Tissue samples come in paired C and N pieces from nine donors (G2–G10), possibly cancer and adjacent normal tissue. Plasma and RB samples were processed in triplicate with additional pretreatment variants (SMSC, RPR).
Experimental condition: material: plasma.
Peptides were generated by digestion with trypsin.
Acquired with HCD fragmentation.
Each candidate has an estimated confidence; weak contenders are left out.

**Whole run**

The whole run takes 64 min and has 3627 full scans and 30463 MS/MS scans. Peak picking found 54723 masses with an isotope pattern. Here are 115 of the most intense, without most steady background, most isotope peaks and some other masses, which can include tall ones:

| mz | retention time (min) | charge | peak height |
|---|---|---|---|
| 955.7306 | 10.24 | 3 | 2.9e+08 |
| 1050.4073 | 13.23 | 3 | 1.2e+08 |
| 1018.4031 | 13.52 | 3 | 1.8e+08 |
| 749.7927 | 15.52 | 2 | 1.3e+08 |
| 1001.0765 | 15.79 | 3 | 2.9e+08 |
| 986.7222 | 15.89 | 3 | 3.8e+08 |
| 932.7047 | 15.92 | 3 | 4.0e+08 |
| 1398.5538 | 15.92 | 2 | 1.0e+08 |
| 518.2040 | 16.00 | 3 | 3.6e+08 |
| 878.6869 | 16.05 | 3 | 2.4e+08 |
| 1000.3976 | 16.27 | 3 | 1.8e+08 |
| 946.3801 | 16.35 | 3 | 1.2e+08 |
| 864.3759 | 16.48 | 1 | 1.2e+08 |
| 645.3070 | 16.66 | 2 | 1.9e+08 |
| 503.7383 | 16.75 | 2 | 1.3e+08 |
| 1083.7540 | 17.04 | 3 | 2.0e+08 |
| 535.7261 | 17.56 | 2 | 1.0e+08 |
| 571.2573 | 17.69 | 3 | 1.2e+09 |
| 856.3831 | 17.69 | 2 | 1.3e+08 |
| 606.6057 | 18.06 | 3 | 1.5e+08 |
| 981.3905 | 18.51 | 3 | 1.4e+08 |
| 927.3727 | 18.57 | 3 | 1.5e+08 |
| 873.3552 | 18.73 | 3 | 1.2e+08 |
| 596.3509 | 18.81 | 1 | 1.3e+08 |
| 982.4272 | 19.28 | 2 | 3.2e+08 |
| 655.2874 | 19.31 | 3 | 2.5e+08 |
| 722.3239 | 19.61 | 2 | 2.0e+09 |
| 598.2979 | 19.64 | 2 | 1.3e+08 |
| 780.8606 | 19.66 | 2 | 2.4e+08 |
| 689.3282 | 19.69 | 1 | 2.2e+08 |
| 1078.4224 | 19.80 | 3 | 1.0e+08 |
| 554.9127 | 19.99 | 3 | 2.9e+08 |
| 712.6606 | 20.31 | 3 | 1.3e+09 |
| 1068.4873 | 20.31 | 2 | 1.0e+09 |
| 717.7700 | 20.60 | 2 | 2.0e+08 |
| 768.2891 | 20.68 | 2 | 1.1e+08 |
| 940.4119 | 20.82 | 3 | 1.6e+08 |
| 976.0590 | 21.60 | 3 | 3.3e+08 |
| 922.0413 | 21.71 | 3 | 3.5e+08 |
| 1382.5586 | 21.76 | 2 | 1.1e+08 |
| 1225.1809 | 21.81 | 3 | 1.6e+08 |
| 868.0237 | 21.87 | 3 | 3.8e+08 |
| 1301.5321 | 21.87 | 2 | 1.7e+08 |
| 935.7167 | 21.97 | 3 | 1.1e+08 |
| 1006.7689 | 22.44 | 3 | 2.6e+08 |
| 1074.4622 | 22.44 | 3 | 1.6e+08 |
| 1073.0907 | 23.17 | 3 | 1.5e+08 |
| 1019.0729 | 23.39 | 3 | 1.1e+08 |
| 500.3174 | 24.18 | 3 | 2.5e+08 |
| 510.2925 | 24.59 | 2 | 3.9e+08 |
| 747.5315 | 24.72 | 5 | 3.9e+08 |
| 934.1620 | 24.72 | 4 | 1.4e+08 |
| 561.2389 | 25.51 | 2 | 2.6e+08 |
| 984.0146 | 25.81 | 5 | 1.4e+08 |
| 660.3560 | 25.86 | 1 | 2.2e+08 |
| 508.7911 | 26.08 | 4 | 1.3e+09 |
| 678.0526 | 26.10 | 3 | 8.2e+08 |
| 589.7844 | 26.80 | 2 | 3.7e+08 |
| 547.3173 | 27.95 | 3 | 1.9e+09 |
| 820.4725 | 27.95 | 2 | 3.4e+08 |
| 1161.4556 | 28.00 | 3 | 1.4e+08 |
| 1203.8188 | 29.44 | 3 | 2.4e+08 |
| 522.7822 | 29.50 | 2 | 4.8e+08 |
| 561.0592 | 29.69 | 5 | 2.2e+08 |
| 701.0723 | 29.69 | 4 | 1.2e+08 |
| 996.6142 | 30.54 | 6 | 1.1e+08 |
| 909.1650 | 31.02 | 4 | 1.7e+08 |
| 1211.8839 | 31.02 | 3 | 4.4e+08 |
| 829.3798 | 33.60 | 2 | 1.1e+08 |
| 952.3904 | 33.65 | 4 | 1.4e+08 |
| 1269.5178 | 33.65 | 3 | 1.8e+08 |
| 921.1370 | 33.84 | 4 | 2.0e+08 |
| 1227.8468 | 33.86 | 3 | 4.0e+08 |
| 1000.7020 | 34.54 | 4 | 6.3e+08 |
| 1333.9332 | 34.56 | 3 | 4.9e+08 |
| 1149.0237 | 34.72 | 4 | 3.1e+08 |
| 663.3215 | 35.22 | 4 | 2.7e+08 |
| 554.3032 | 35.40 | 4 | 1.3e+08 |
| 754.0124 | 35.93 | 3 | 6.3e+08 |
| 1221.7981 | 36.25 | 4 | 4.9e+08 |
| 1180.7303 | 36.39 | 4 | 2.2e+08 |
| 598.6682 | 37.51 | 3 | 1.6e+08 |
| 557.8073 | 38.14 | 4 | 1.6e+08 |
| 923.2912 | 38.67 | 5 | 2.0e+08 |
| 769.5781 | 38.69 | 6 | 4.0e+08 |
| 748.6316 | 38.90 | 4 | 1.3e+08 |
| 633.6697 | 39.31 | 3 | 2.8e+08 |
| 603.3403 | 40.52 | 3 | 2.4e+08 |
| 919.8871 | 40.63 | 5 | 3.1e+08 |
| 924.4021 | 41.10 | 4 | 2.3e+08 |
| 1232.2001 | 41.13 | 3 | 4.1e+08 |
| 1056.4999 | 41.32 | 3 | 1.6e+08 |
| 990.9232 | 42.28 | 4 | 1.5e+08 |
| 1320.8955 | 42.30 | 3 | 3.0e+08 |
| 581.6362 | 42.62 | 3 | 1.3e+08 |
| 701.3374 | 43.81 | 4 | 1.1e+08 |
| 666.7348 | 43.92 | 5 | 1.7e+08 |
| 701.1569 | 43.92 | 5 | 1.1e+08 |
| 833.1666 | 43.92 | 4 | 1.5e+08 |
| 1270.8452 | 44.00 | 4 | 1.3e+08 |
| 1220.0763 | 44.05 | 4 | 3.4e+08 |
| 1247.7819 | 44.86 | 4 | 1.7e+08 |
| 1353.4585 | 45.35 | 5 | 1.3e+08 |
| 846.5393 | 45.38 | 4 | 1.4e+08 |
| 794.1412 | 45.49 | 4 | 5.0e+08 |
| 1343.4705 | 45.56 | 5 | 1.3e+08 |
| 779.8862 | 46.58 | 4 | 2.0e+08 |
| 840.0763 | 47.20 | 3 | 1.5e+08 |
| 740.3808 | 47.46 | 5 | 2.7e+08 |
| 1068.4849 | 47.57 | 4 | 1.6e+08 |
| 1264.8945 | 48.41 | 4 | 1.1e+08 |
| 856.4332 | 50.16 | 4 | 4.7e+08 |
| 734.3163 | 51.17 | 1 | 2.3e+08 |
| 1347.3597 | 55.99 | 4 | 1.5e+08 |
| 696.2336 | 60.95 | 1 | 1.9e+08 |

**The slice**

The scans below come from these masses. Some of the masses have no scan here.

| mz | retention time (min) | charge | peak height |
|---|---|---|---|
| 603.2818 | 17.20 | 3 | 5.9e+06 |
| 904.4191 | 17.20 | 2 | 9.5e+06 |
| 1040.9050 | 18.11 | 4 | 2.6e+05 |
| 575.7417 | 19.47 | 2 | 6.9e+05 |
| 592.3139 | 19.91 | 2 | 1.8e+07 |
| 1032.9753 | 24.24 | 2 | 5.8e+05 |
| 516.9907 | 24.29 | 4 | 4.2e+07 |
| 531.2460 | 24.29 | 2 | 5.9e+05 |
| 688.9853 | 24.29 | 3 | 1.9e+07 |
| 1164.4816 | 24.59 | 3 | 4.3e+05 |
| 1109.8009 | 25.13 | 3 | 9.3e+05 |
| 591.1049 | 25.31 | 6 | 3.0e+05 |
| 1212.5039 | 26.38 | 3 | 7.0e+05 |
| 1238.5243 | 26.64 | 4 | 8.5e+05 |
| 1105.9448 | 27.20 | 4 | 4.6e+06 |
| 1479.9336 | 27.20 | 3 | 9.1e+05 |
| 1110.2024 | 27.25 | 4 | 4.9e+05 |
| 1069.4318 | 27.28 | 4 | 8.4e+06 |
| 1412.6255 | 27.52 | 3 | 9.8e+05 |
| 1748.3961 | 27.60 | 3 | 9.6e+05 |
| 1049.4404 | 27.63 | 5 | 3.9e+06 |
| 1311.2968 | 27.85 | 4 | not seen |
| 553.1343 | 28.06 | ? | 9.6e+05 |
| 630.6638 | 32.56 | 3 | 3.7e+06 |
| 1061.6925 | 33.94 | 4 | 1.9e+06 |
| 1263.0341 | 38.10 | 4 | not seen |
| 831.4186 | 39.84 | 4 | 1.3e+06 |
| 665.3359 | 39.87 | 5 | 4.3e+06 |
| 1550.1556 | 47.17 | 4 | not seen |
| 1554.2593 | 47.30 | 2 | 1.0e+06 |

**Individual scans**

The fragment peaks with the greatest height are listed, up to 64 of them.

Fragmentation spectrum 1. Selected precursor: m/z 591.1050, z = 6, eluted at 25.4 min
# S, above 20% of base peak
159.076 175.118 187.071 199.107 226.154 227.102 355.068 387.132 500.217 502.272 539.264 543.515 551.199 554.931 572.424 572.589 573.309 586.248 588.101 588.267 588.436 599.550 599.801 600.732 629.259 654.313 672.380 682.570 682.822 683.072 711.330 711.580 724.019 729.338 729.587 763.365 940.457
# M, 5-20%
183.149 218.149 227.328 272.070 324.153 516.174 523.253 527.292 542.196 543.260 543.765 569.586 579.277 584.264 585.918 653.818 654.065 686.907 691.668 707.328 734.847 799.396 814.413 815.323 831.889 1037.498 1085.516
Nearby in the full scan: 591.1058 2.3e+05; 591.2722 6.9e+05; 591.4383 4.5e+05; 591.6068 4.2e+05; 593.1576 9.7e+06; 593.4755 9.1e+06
Peptide: LPEC(+57.02)EADDGC(+57.02)PKPPEIAHGYVEHSVRYQC(+57.02)K
Posterior probability: 0.90
Identified fragments: y7 = 940.457, y8²⁺ = 539.264, y11²⁺ = 734.847, y12²⁺ = 763.365, y13²⁺ = 831.889, y13³⁺ = 554.931, y17³⁺ = 691.668, y18²⁺ = 1085.516, y18³⁺ = 724.019, b4 = 500.217, b5 = 629.259, b7 = 815.323, a2 = 183.149, prec-H2O⁶⁺ = 588.101, prec-NH3⁶⁺ = 588.267, internal-PPE = 324.153, internal-PEC(+57.02) = 387.132, internal-PEC(+57.02)E = 516.174, prec-NH3⁶⁺ isotope = 588.436

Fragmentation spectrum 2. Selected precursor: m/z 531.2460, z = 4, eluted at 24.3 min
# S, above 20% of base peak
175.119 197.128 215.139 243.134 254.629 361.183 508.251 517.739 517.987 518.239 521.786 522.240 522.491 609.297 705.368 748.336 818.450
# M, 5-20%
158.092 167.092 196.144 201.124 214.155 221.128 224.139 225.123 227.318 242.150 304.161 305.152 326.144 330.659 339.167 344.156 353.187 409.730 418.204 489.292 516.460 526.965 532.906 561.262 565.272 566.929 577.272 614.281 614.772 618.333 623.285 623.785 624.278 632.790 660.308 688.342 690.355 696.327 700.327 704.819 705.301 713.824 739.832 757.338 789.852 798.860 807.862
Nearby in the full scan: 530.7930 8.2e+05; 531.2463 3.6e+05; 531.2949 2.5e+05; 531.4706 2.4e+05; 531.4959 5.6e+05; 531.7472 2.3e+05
Peptide: QLNYKH(+57.02)YDGSYSTFGER
Posterior probability: 0.20
Next best: QLNYK(+57.02)HYDGSYSTFGER (0.15)
The fragments leave the site open.
Identified fragments for the leading candidate: y1 = 175.119, y2 = 304.161, y3 = 361.183, y4 = 508.251, y4²⁺ = 254.629, y5 = 609.297, y5²⁺ = 305.152, y6 = 696.327, b2 = 242.150, b11²⁺ = 713.824, b12²⁺ = 757.338, b13²⁺ = 807.862, y1-NH3 = 158.092, y3-NH3 = 344.156, b2-H2O = 224.139, b2-NH3 = 225.123, b3-NH3 = 339.167, b10-H2O²⁺ = 623.285, b11-H2O²⁺ = 704.819, b12-H2O²⁺ = 748.336, b13-H2O²⁺ = 798.860, a2 = 214.155, b10-H2O²⁺ isotope = 623.785

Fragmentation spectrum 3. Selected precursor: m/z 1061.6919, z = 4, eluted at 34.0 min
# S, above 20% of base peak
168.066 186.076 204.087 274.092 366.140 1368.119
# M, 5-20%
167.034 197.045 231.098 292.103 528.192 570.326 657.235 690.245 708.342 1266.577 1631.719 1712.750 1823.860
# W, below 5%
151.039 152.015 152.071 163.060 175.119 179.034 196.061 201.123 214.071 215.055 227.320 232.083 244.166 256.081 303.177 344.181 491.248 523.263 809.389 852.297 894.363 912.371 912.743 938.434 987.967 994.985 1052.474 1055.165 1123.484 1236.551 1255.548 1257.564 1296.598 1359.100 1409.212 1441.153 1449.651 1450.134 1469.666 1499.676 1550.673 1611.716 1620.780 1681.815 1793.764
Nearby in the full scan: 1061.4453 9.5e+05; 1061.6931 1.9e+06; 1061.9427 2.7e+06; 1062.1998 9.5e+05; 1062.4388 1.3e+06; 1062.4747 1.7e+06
Peptide: TELFSSSC(+57.02)PGGIMLNETGQGYQR carrying about 1712 Da of N-glycan of unsettled composition
Posterior probability: 0.90
Identified fragments: y1 = 175.119, y2 = 303.177, y4 = 523.263, y6 = 708.342, y7 = 809.389, y8 = 938.434, y9 = 1052.474, y11 = 1296.598, y15 = 1620.780, b2 = 231.098, b3 = 344.181, b4 = 491.248, b8 = 912.371, b12 = 1236.551, b8-H2O = 894.363, ox HexNAc-2H2O = 168.066, ox HexNAc-H2O = 186.076, ox HexNAc = 204.087, ox HexHexNAc = 366.140, ox Hex2HexNAc = 528.192, Y0²⁺ = 1266.577, Y1²⁺ = 1368.119, Y1+Fuc²⁺ = 1441.153, Y2²⁺ = 1469.666, Y3²⁺ = 1550.673, Y4²⁺ = 1631.719, Y5²⁺ = 1712.750

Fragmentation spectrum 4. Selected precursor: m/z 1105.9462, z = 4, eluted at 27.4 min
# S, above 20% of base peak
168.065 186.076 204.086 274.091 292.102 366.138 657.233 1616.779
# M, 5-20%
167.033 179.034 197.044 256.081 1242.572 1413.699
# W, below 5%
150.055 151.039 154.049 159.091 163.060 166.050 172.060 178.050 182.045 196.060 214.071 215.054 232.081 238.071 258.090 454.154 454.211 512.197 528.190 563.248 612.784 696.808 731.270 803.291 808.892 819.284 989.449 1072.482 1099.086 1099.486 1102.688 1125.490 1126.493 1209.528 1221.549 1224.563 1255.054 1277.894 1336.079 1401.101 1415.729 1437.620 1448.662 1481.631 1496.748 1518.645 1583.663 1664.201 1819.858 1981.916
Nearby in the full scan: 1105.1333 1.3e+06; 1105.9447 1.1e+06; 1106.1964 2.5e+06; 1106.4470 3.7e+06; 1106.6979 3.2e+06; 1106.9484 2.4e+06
Peptide: none found

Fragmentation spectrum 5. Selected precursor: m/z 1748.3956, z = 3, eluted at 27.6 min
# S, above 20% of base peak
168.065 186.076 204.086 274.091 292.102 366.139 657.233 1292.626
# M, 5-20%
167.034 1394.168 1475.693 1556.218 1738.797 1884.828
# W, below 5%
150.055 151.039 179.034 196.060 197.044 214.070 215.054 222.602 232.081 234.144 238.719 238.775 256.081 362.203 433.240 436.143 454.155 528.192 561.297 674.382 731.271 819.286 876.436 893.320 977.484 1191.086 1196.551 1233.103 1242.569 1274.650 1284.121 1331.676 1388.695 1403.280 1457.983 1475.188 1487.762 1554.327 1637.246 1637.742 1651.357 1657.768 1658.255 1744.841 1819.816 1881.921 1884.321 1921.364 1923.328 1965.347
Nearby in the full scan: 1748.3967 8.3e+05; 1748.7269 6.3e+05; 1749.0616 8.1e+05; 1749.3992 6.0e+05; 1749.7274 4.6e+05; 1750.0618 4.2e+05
Peptide: NN(+2861.00)ATVHEQVGGPSLTSDLQAQSK with an M+1 precursor
Posterior probability: 0.90
Identified fragments: y2 = 234.144, y3 = 362.203, y4 = 433.240, y5 = 561.297, y6 = 674.382, y8 = 876.436, y9 = 977.484, y12 = 1274.650, y13 = 1331.676, y14 = 1388.695, y15 = 1487.762, y18 = 1881.921, ox HexNAc-2H2O = 168.065, ox HexNAc-H2O = 186.076, ox HexNAc = 204.086, ox NeuAc-H2O = 274.091, ox NeuAc = 292.102, ox HexHexNAc = 366.139, ox Hex2HexNAc = 528.192, ox HexHexNAcNeuAc = 657.233, Y0²⁺ = 1191.086, Y1²⁺ = 1292.626, Y2²⁺ = 1394.168, Y3²⁺ = 1475.188, Y4²⁺ = 1556.218, Y5²⁺ = 1637.246, Y3²⁺ isotope = 1475.693, Y5²⁺ isotope = 1637.742

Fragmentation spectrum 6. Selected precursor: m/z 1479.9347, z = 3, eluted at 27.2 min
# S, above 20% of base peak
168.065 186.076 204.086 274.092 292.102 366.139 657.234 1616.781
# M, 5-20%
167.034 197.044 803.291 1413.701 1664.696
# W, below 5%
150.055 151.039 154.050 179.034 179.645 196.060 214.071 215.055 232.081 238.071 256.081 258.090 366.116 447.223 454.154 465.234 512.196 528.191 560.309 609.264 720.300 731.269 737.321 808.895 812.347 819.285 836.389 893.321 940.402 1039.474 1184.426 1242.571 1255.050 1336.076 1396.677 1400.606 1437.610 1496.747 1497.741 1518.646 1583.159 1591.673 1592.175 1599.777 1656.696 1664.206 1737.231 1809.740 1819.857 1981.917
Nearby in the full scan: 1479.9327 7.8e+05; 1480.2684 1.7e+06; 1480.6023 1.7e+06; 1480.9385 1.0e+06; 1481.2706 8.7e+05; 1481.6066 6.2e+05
Peptide: ITYSIVQTNC(+57.02)SK, glycosylated (about 3024 Da of glycan, composition uncertain)
Posterior probability: 0.90
Identified fragments: y5 = 609.264, y6 = 737.321, y7 = 836.389, b4 = 465.234, y6-NH3 = 720.300, b4-H2O = 447.223, b5-H2O = 560.309, ox HexNAc-2H2O = 168.065, ox HexNAc-H2O = 186.076, ox HexNAc = 204.086, ox NeuAc-H2O = 274.092, ox NeuAc = 292.102, ox HexHexNAc = 366.139, ox HexHexNAcFuc = 512.196, ox Hex2HexNAc = 528.191, ox HexHexNAcNeuAc = 657.234, Y1²⁺ = 808.895, Y0 = 1413.701, Y1 = 1616.781, Y2 = 1819.857, Y3 = 1981.917

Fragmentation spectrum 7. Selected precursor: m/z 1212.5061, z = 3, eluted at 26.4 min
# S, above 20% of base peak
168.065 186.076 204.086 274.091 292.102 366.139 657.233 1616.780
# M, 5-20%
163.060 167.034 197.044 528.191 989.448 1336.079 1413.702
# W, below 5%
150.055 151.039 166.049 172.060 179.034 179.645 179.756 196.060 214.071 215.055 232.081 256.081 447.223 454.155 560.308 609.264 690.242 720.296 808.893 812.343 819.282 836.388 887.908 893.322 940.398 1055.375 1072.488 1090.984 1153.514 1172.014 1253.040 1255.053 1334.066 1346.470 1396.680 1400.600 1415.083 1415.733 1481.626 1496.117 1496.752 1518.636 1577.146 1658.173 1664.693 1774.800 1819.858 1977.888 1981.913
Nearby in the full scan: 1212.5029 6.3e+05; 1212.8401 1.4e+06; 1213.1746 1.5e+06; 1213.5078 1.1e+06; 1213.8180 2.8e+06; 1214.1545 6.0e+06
Peptide: unknown

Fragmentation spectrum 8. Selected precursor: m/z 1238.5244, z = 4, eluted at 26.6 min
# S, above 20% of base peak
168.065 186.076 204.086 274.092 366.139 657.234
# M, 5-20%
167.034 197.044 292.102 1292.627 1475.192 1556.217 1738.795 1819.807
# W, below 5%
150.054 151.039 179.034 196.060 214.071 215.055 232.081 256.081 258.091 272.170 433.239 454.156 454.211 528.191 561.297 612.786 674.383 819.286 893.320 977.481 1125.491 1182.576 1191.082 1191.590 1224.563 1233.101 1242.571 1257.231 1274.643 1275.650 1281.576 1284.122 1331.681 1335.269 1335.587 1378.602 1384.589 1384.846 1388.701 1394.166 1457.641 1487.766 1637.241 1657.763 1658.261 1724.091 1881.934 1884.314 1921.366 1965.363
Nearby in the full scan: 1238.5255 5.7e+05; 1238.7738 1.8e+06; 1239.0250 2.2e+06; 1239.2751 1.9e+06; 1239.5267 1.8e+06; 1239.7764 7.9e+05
Peptide: NN(+2569.90)ATVHEQVGGPSLTSDLQAQSK
Posterior probability: 0.90
Identified fragments: y4 = 433.239, y5 = 561.297, y6 = 674.383, y9 = 977.481, y12 = 1274.643, y13 = 1331.681, y14 = 1388.701, y15 = 1487.766, y18 = 1881.934, ox HexNAc-2H2O = 168.065, ox HexNAc-H2O = 186.076, ox HexNAc = 204.086, ox NeuAc-H2O = 274.092, ox NeuAc = 292.102, ox HexHexNAc = 366.139, ox Hex2HexNAc = 528.191, ox HexHexNAcNeuAc = 657.234, Y0²⁺ = 1191.082, Y1²⁺ = 1292.627, Y2²⁺ = 1394.166, Y3²⁺ = 1475.192, Y4²⁺ = 1556.217, Y5²⁺ = 1637.241, Y0²⁺ isotope = 1191.590, y12 isotope = 1275.650

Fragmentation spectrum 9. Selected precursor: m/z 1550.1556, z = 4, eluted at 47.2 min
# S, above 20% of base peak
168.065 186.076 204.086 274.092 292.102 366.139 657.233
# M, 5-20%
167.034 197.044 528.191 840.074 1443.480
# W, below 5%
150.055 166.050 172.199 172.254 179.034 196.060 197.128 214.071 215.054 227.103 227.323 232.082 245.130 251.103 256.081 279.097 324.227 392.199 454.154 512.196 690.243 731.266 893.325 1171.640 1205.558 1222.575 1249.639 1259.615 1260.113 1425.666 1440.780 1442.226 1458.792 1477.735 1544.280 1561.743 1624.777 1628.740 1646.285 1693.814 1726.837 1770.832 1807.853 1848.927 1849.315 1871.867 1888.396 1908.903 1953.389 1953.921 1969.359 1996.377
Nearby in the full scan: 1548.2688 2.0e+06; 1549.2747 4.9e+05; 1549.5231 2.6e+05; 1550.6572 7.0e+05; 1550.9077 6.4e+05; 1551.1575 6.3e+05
Peptide: unknown

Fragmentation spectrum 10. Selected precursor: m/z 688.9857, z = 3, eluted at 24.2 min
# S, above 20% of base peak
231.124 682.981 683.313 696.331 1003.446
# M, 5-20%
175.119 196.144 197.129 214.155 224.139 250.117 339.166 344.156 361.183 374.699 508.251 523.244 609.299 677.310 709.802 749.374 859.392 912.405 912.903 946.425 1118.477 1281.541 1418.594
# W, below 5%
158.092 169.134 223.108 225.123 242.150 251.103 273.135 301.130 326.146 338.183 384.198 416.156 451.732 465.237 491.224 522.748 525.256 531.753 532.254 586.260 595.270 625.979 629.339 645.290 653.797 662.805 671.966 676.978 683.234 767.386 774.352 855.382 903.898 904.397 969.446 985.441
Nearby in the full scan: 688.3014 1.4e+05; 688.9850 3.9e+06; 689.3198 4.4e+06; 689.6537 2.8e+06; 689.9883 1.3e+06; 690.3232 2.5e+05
Peptide: QLNYKHYDGSYSTFGER
Posterior probability: 0.99
Identified fragments: y1 = 175.119, y3 = 361.183, y4 = 508.251, y5 = 609.299, y6 = 696.331, y7 = 859.392, y8 = 946.425, y9 = 1003.446, y10 = 1118.477, y11 = 1281.541, y12 = 1418.594, y12²⁺ = 709.802, y14²⁺ = 855.382, y15²⁺ = 912.405, b2 = 242.150, b8²⁺ = 531.753, y1-NH3 = 158.092, y3-NH3 = 344.156, y4-NH3 = 491.224, y9-H2O = 985.441, b2-H2O = 224.139, b2-NH3 = 225.123, b3-H2O = 338.183, b3-NH3 = 339.166, b5-H2O = 629.339, b6-NH3 = 767.386, b6-NH3²⁺ = 384.198, b7-H2O²⁺ = 465.237, b8-H2O²⁺ = 522.748, b8-NH3²⁺ = 523.244, b10-NH3²⁺ = 595.270, a2 = 214.155, prec-H2O³⁺ = 682.981, prec-NH3³⁺ = 683.313, internal-SY-CO = 223.108, internal-SY = 251.103, internal-HY-CO = 273.135, internal-HY = 301.130, internal-HYD = 416.156, b8²⁺ isotope = 532.254, y15²⁺ isotope = 912.903

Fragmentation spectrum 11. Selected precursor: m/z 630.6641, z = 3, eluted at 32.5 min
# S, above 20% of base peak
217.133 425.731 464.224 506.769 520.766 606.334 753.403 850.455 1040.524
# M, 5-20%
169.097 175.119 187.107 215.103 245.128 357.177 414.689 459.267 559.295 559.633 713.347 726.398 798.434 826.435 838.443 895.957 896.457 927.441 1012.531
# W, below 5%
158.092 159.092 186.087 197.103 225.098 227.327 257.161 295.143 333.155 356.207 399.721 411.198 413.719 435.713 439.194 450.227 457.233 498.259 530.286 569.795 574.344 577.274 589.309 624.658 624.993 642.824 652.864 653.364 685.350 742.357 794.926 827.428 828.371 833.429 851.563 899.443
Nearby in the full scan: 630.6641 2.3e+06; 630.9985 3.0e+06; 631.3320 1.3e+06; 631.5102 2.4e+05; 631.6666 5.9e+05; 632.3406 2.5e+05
Peptide: VDSHFRQGIPFFGQVR
Posterior probability: 0.99
Identified fragments: y1 = 175.119, y4 = 459.267, y5 = 606.334, y6 = 753.403, y7 = 850.455, y7²⁺ = 425.731, y11²⁺ = 652.864, y12²⁺ = 726.398, y13²⁺ = 794.926, y13³⁺ = 530.286, y14²⁺ = 838.443, y14³⁺ = 559.295, y15²⁺ = 895.957, b2 = 215.103, b4 = 439.194, b6 = 742.357, b7²⁺ = 435.713, b8 = 927.441, b8²⁺ = 464.224, b9 = 1040.524, b9²⁺ = 520.766, b11²⁺ = 642.824, y1-NH3 = 158.092, y2-NH3 = 257.161, y5-NH3 = 589.309, y7-NH3 = 833.429, a2 = 187.107, a4 = 411.198, a8 = 899.443, a9 = 1012.531, prec-H2O³⁺ = 624.658, prec-NH3³⁺ = 624.993, internal-QG = 186.087, internal-SH-CO = 197.103, internal-PF-CO = 217.133, internal-SH = 225.098, internal-PF = 245.128, internal-FF = 295.143, internal-FGQ = 333.155, internal-PFFGQ = 577.274, y14³⁺ isotope = 559.633, y11²⁺ isotope = 653.364, y15²⁺ isotope = 896.457

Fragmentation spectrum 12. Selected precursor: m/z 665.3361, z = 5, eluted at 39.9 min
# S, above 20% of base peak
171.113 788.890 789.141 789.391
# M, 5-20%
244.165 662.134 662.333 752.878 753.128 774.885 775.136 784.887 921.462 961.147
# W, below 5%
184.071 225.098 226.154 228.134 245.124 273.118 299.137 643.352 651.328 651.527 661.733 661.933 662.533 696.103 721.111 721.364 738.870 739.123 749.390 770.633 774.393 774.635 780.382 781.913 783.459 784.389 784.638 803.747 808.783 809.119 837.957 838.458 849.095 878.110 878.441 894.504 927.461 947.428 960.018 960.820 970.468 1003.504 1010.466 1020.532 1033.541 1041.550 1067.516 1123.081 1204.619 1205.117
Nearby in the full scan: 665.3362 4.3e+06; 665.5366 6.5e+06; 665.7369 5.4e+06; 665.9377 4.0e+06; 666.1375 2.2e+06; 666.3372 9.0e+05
Peptide: AVGSGATFSHYYYMILSRGQIVFMNREPK
Posterior probability: 0.99
Identified fragments: y2 = 244.165, y5 = 643.352, y6 = 774.393, y7 = 921.462, y8 = 1020.532, y14²⁺ = 837.957, y15²⁺ = 894.504, y16²⁺ = 960.018, y17²⁺ = 1041.550, y18²⁺ = 1123.081, y19²⁺ = 1204.619, y20³⁺ = 849.095, y21³⁺ = 878.110, y23³⁺ = 960.820, y25³⁺ = 1003.504, b2 = 171.113, b3 = 228.134, y2-H2O = 226.154, y11-NH3²⁺ = 651.328, prec-H2O⁵⁺ = 661.733, prec-NH3⁵⁺ = 661.933, prec-NH3⁵⁺ isotope = 662.134, prec-NH3⁵⁺ 2nd isotope = 662.333, prec-NH3⁵⁺ 3rd isotope = 662.533, y14²⁺ isotope = 838.458, y21³⁺ isotope = 878.441, y23³⁺ isotope = 961.147, y19²⁺ isotope = 1205.117

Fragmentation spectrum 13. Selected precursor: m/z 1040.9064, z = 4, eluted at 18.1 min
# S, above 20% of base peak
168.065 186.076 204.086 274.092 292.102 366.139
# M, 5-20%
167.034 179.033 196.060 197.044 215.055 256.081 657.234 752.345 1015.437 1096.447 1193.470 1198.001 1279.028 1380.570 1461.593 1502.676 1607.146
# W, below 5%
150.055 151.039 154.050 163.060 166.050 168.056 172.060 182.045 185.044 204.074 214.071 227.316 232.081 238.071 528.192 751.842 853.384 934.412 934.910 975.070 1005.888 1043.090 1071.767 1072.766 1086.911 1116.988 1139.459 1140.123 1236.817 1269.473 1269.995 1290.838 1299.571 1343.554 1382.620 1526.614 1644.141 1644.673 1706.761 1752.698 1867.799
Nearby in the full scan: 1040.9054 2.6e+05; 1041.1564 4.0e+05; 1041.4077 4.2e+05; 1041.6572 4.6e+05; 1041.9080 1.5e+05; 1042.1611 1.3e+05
Peptide: no confident match

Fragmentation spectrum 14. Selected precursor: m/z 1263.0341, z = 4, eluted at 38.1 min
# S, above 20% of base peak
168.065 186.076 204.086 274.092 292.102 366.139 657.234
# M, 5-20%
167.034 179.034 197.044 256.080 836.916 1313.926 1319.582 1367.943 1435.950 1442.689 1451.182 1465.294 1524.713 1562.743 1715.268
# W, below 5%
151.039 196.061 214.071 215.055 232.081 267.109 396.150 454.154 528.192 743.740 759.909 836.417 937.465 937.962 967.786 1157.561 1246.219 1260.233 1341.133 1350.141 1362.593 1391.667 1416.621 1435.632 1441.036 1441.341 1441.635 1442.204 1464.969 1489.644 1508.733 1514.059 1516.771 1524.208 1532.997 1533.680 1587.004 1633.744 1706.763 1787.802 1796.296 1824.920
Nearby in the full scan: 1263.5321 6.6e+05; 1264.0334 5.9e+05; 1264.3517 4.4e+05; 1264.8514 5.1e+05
Peptide: no confident match

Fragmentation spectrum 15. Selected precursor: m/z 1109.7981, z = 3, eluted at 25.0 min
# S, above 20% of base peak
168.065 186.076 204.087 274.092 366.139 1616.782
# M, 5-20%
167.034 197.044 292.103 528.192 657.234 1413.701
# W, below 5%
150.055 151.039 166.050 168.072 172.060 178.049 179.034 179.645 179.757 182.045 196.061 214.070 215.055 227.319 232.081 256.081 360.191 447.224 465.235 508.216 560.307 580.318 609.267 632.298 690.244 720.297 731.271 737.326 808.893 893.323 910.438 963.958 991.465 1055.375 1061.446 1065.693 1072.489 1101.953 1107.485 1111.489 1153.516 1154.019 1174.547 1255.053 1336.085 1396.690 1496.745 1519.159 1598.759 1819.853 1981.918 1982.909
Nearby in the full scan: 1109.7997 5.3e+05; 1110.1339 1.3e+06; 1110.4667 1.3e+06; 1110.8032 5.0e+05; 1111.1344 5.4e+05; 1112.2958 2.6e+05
Peptide: ITYSIVQTN(+1913.68)C(+57.02)SK
Posterior probability: 0.90
Identified fragments: y4 = 508.216, y5 = 609.267, y6 = 737.326, b4 = 465.235, y6-NH3 = 720.297, b3-H2O = 360.191, b4-H2O = 447.224, b5-H2O = 560.307, ox HexNAc-2H2O = 168.065, ox HexNAc-H2O = 186.076, ox HexNAc = 204.087, ox NeuAc-H2O = 274.092, ox NeuAc = 292.103, ox HexHexNAc = 366.139, ox Hex2HexNAc = 528.192, ox HexHexNAcNeuAc = 657.234, Y1²⁺ = 808.893, Y2²⁺ = 910.438, Y3²⁺ = 991.465, Y4²⁺ = 1072.489, Y5²⁺ = 1153.516, Y0 = 1413.701, Y1 = 1616.782, Y2 = 1819.853, Y3 = 1981.918, Y5²⁺ isotope = 1154.019, Y3 isotope = 1982.909

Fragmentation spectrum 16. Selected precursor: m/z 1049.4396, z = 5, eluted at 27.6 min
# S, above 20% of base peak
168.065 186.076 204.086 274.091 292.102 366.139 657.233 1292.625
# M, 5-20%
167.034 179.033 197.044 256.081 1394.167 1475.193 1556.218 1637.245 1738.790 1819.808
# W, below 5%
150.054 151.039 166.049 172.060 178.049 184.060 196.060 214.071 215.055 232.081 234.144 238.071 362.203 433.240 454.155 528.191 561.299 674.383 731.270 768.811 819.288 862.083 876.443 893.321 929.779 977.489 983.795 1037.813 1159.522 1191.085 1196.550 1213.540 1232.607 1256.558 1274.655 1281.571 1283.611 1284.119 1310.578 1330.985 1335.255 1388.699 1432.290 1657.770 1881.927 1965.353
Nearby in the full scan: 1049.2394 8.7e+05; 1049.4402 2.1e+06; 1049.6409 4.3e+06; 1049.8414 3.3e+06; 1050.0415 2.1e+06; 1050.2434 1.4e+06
Peptide: NN(+2861.00)ATVHEQVGGPSLTSDLQAQSK with an M+1 precursor
Posterior probability: 0.90
Identified fragments: y2 = 234.144, y3 = 362.203, y4 = 433.240, y5 = 561.299, y6 = 674.383, y8 = 876.443, y9 = 977.489, y12 = 1274.655, y14 = 1388.699, y18 = 1881.927, ox HexNAc-2H2O = 168.065, ox HexNAc-H2O = 186.076, ox HexNAc = 204.086, ox NeuAc-H2O = 274.091, ox NeuAc = 292.102, ox HexHexNAc = 366.139, ox Hex2HexNAc = 528.191, ox HexHexNAcNeuAc = 657.233, Y1³⁺ = 862.083, Y2³⁺ = 929.779, Y3³⁺ = 983.795, Y4³⁺ = 1037.813, Y0²⁺ = 1191.085, Y1²⁺ = 1292.625, Y2²⁺ = 1394.167, Y3²⁺ = 1475.193, Y4²⁺ = 1556.218, Y5²⁺ = 1637.245

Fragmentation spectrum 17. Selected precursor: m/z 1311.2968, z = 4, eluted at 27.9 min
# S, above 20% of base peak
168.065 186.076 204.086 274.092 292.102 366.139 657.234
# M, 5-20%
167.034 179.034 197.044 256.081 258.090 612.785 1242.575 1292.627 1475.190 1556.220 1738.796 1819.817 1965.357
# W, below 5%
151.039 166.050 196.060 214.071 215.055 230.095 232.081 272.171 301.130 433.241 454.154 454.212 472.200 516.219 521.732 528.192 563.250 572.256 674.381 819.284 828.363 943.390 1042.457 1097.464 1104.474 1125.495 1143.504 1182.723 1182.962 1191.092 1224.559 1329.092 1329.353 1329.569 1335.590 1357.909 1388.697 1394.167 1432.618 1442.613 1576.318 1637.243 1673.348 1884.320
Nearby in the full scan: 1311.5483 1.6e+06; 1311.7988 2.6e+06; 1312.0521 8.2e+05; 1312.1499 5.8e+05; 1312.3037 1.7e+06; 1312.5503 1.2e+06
Peptide: none found

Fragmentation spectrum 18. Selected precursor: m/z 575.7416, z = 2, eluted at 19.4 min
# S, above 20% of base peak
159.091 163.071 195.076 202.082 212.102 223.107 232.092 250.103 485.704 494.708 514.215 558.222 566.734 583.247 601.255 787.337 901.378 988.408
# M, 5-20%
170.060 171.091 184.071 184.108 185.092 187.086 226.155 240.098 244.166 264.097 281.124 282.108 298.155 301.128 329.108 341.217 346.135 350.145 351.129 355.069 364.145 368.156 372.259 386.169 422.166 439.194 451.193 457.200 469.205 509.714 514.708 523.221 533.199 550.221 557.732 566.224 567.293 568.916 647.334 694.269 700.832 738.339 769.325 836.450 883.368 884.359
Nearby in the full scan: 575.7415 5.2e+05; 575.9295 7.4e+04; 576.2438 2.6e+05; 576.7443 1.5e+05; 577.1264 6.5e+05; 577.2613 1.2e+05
Peptide: NPSSAGSWNSGS
Posterior probability: 0.98
Identified fragments: y2 = 163.071, y3 = 250.103, y4 = 364.145, y5 = 550.221, y7 = 694.269, b2 = 212.102, b4 = 386.169, b5 = 457.200, b7 = 601.255, b8 = 787.337, b9 = 901.378, b10 = 988.408, y3-H2O = 232.092, y4-H2O = 346.135, y5-NH3 = 533.199, b2-NH3 = 195.076, b3-H2O = 281.124, b3-NH3 = 282.108, b4-H2O = 368.156, b5-H2O = 439.194, b7-H2O = 583.247, b8-H2O = 769.325, b9-H2O = 883.368, b9-NH3 = 884.359, a2 = 184.108, prec-H2O²⁺ = 566.734, internal-NS-H2O = 184.071, internal-PS = 185.092, internal-NS = 202.082, internal-WN = 301.128, immonium W = 159.091

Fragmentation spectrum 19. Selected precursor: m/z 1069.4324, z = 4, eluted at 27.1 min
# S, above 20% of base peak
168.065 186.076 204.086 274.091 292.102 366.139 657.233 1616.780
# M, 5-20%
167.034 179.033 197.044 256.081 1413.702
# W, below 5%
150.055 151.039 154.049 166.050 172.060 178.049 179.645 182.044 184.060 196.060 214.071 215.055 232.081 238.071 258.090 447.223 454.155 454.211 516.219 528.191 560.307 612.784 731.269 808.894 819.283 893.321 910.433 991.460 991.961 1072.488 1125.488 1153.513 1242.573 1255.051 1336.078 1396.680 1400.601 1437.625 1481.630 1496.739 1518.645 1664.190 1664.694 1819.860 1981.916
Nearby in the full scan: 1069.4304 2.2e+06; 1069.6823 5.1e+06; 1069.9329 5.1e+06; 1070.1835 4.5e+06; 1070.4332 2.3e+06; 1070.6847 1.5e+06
Peptide: not identified

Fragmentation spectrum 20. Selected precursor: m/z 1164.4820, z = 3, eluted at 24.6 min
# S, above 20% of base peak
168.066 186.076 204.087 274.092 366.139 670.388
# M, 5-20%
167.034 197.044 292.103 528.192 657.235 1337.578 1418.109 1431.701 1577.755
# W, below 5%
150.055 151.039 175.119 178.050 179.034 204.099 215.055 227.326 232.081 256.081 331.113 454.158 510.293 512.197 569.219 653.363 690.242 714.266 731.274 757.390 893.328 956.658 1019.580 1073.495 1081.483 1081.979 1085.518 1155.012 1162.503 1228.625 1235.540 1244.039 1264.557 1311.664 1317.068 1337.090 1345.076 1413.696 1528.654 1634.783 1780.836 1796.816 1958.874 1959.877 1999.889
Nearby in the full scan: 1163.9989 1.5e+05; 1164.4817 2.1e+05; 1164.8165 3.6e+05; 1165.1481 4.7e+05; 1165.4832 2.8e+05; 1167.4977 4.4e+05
Peptide: EN(+2262.81)ISDPTSPLR
Posterior probability: 0.90
Identified fragments: y1 = 175.119, y6 = 670.388, y6-NH3 = 653.363, ox HexNAc-2H2O = 168.066, ox HexNAc-H2O = 186.076, ox HexNAc = 204.087, ox NeuAc-H2O = 274.092, ox NeuAc = 292.103, ox HexHexNAc = 366.139, ox HexHexNAcFuc = 512.197, ox Hex2HexNAc = 528.192, ox HexHexNAcNeuAc = 657.235, Y0 = 1228.625, Y1 = 1431.701, Y1+Fuc = 1577.755, Y2 = 1634.783, Y2+Fuc = 1780.836, Y3 = 1796.816, Y4 = 1958.874, Y4 isotope = 1959.877

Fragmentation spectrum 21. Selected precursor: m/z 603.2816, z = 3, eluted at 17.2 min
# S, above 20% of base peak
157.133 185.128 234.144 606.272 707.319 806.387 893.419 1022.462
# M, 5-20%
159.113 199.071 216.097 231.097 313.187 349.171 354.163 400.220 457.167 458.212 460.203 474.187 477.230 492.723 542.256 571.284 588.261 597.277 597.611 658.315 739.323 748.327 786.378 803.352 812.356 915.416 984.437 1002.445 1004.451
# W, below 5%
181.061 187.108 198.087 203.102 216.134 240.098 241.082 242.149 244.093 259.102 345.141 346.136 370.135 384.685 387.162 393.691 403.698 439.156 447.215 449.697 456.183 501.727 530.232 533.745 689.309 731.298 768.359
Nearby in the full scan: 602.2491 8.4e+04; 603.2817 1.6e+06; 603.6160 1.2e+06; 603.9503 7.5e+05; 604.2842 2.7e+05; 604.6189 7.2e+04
Peptide: ALQSGNSQESVTEQDSK
Posterior probability: 0.99
Identified fragments: y2 = 234.144, y3 = 349.171, y4 = 477.230, y5 = 606.272, y6 = 707.319, y6²⁺ = 354.163, y7 = 806.387, y7²⁺ = 403.698, y8 = 893.419, y8²⁺ = 447.215, y9 = 1022.462, y14²⁺ = 748.327, y15²⁺ = 812.356, b2 = 185.128, b3 = 313.187, b4 = 400.220, b6 = 571.284, b7 = 658.315, b8 = 786.378, b9 = 915.416, b10 = 1002.445, y2-H2O = 216.134, y4-NH3 = 460.203, y5-H2O = 588.261, y6-H2O = 689.309, y9-H2O = 1004.451, y14-H2O²⁺ = 739.323, y15-H2O²⁺ = 803.352, b8-H2O = 768.359, b10-H2O = 984.437, a2 = 157.133, prec-H2O³⁺ = 597.277, prec-NH3³⁺ = 597.611, internal-SV-CO = 159.113, internal-SV = 187.108, internal-QS-H2O = 198.087, internal-TE-CO = 203.102, internal-QS = 216.097, internal-TE = 231.097, internal-LQ = 242.149, internal-QD = 244.093, internal-SGN = 259.102, internal-SQE = 345.141, internal-SGNS = 346.136, internal-QSGN = 387.162

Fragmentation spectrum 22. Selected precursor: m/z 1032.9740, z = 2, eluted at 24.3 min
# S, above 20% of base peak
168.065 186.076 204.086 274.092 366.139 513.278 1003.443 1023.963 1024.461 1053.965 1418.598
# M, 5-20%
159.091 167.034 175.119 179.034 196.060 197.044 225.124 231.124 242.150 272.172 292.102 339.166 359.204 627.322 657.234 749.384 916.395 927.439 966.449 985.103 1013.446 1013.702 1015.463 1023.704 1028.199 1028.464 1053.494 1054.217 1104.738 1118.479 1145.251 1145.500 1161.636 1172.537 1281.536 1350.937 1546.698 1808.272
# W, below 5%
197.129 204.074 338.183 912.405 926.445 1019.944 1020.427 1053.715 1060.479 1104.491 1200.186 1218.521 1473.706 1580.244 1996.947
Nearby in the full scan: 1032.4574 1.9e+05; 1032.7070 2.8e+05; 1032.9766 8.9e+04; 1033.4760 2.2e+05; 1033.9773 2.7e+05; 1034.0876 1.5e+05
The same neutral mass as scan 10, in a different charge state and at about the same time. Recurring here: scan 10's b2, y1, y9, y10, y11, y12 and y15²⁺.
Peptide: QLNYKHYDGSYSTFGER
Posterior probability: 0.90
Identified fragments: y1 = 175.119, y9 = 1003.443, y10 = 1118.479, y11 = 1281.536, y12 = 1418.598, y13 = 1546.698, y15²⁺ = 912.405, b2 = 242.150, b2-NH3 = 225.124, b3-H2O = 338.183, b3-NH3 = 339.166, prec-H2O²⁺ = 1023.963, prec-NH3²⁺ = 1024.461

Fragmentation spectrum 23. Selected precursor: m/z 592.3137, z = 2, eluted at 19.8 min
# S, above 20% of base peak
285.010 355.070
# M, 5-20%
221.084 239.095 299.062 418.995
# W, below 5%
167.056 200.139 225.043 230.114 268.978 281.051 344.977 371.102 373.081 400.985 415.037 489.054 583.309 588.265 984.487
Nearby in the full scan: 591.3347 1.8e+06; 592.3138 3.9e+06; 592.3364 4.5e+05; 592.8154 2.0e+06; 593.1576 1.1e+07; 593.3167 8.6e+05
Peptide: AKTYETTLEK
Posterior probability: 0.40
Identified fragments: y8 = 984.487, b2 = 200.139, prec-H2O²⁺ = 583.309

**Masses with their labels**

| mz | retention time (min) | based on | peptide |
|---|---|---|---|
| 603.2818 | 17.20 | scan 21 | ALQSGNSQESVTEQDSK |
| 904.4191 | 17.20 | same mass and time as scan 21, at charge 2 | ALQSGNSQESVTEQDSK |
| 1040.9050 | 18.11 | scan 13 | unknown |
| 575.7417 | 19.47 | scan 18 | NPSSAGSWNSGS |
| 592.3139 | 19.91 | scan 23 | AKTYETTLEK (only a guess) |
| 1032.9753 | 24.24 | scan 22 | QLNYKHYDGSYSTFGER |
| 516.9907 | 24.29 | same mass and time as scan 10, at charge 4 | QLNYKHYDGSYSTFGER |
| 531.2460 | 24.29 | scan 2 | QLNYKH(+57.02)YDGSYSTFGER (only a guess) |
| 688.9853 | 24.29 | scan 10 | QLNYKHYDGSYSTFGER |
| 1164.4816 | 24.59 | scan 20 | EN(+2262.81)ISDPTSPLR |
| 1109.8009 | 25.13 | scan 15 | ITYSIVQTN(+1913.68)C(+57.02)SK |
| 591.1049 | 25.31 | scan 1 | LPEC(+57.02)EADDGC(+57.02)PKPPEIAHGYVEHSVRYQC(+57.02)K |
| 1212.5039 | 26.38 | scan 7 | unknown |
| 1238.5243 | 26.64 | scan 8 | NN(+2569.90)ATVHEQVGGPSLTSDLQAQSK |
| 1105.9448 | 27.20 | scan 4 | unknown |
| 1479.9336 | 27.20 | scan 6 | ITYSIVQTNC(+57.02)SK, glycosylated (about 3024 Da of glycan, composition uncertain) |
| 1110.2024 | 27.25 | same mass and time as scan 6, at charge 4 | ITYSIVQTNC(+57.02)SK with an N-glycan of about 3024 Da, composition not settled |
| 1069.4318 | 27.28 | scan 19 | unknown |
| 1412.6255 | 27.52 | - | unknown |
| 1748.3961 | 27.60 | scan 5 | NN(+2861.00)ATVHEQVGGPSLTSDLQAQSK with an M+1 precursor |
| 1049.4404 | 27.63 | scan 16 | NN(+2861.00)ATVHEQVGGPSLTSDLQAQSK with an M+1 precursor |
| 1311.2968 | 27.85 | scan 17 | unknown |
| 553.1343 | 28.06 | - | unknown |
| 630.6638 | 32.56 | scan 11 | VDSHFRQGIPFFGQVR |
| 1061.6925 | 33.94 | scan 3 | TELFSSSC(+57.02)PGGIMLNETGQGYQR plus an N-glycan near 1712 Da; its composition is open |
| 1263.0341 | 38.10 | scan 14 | unknown |
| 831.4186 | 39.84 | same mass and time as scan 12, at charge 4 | AVGSGATFSHYYYMILSRGQIVFMNREPK |
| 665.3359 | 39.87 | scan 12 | AVGSGATFSHYYYMILSRGQIVFMNREPK |
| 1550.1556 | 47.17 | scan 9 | unknown |
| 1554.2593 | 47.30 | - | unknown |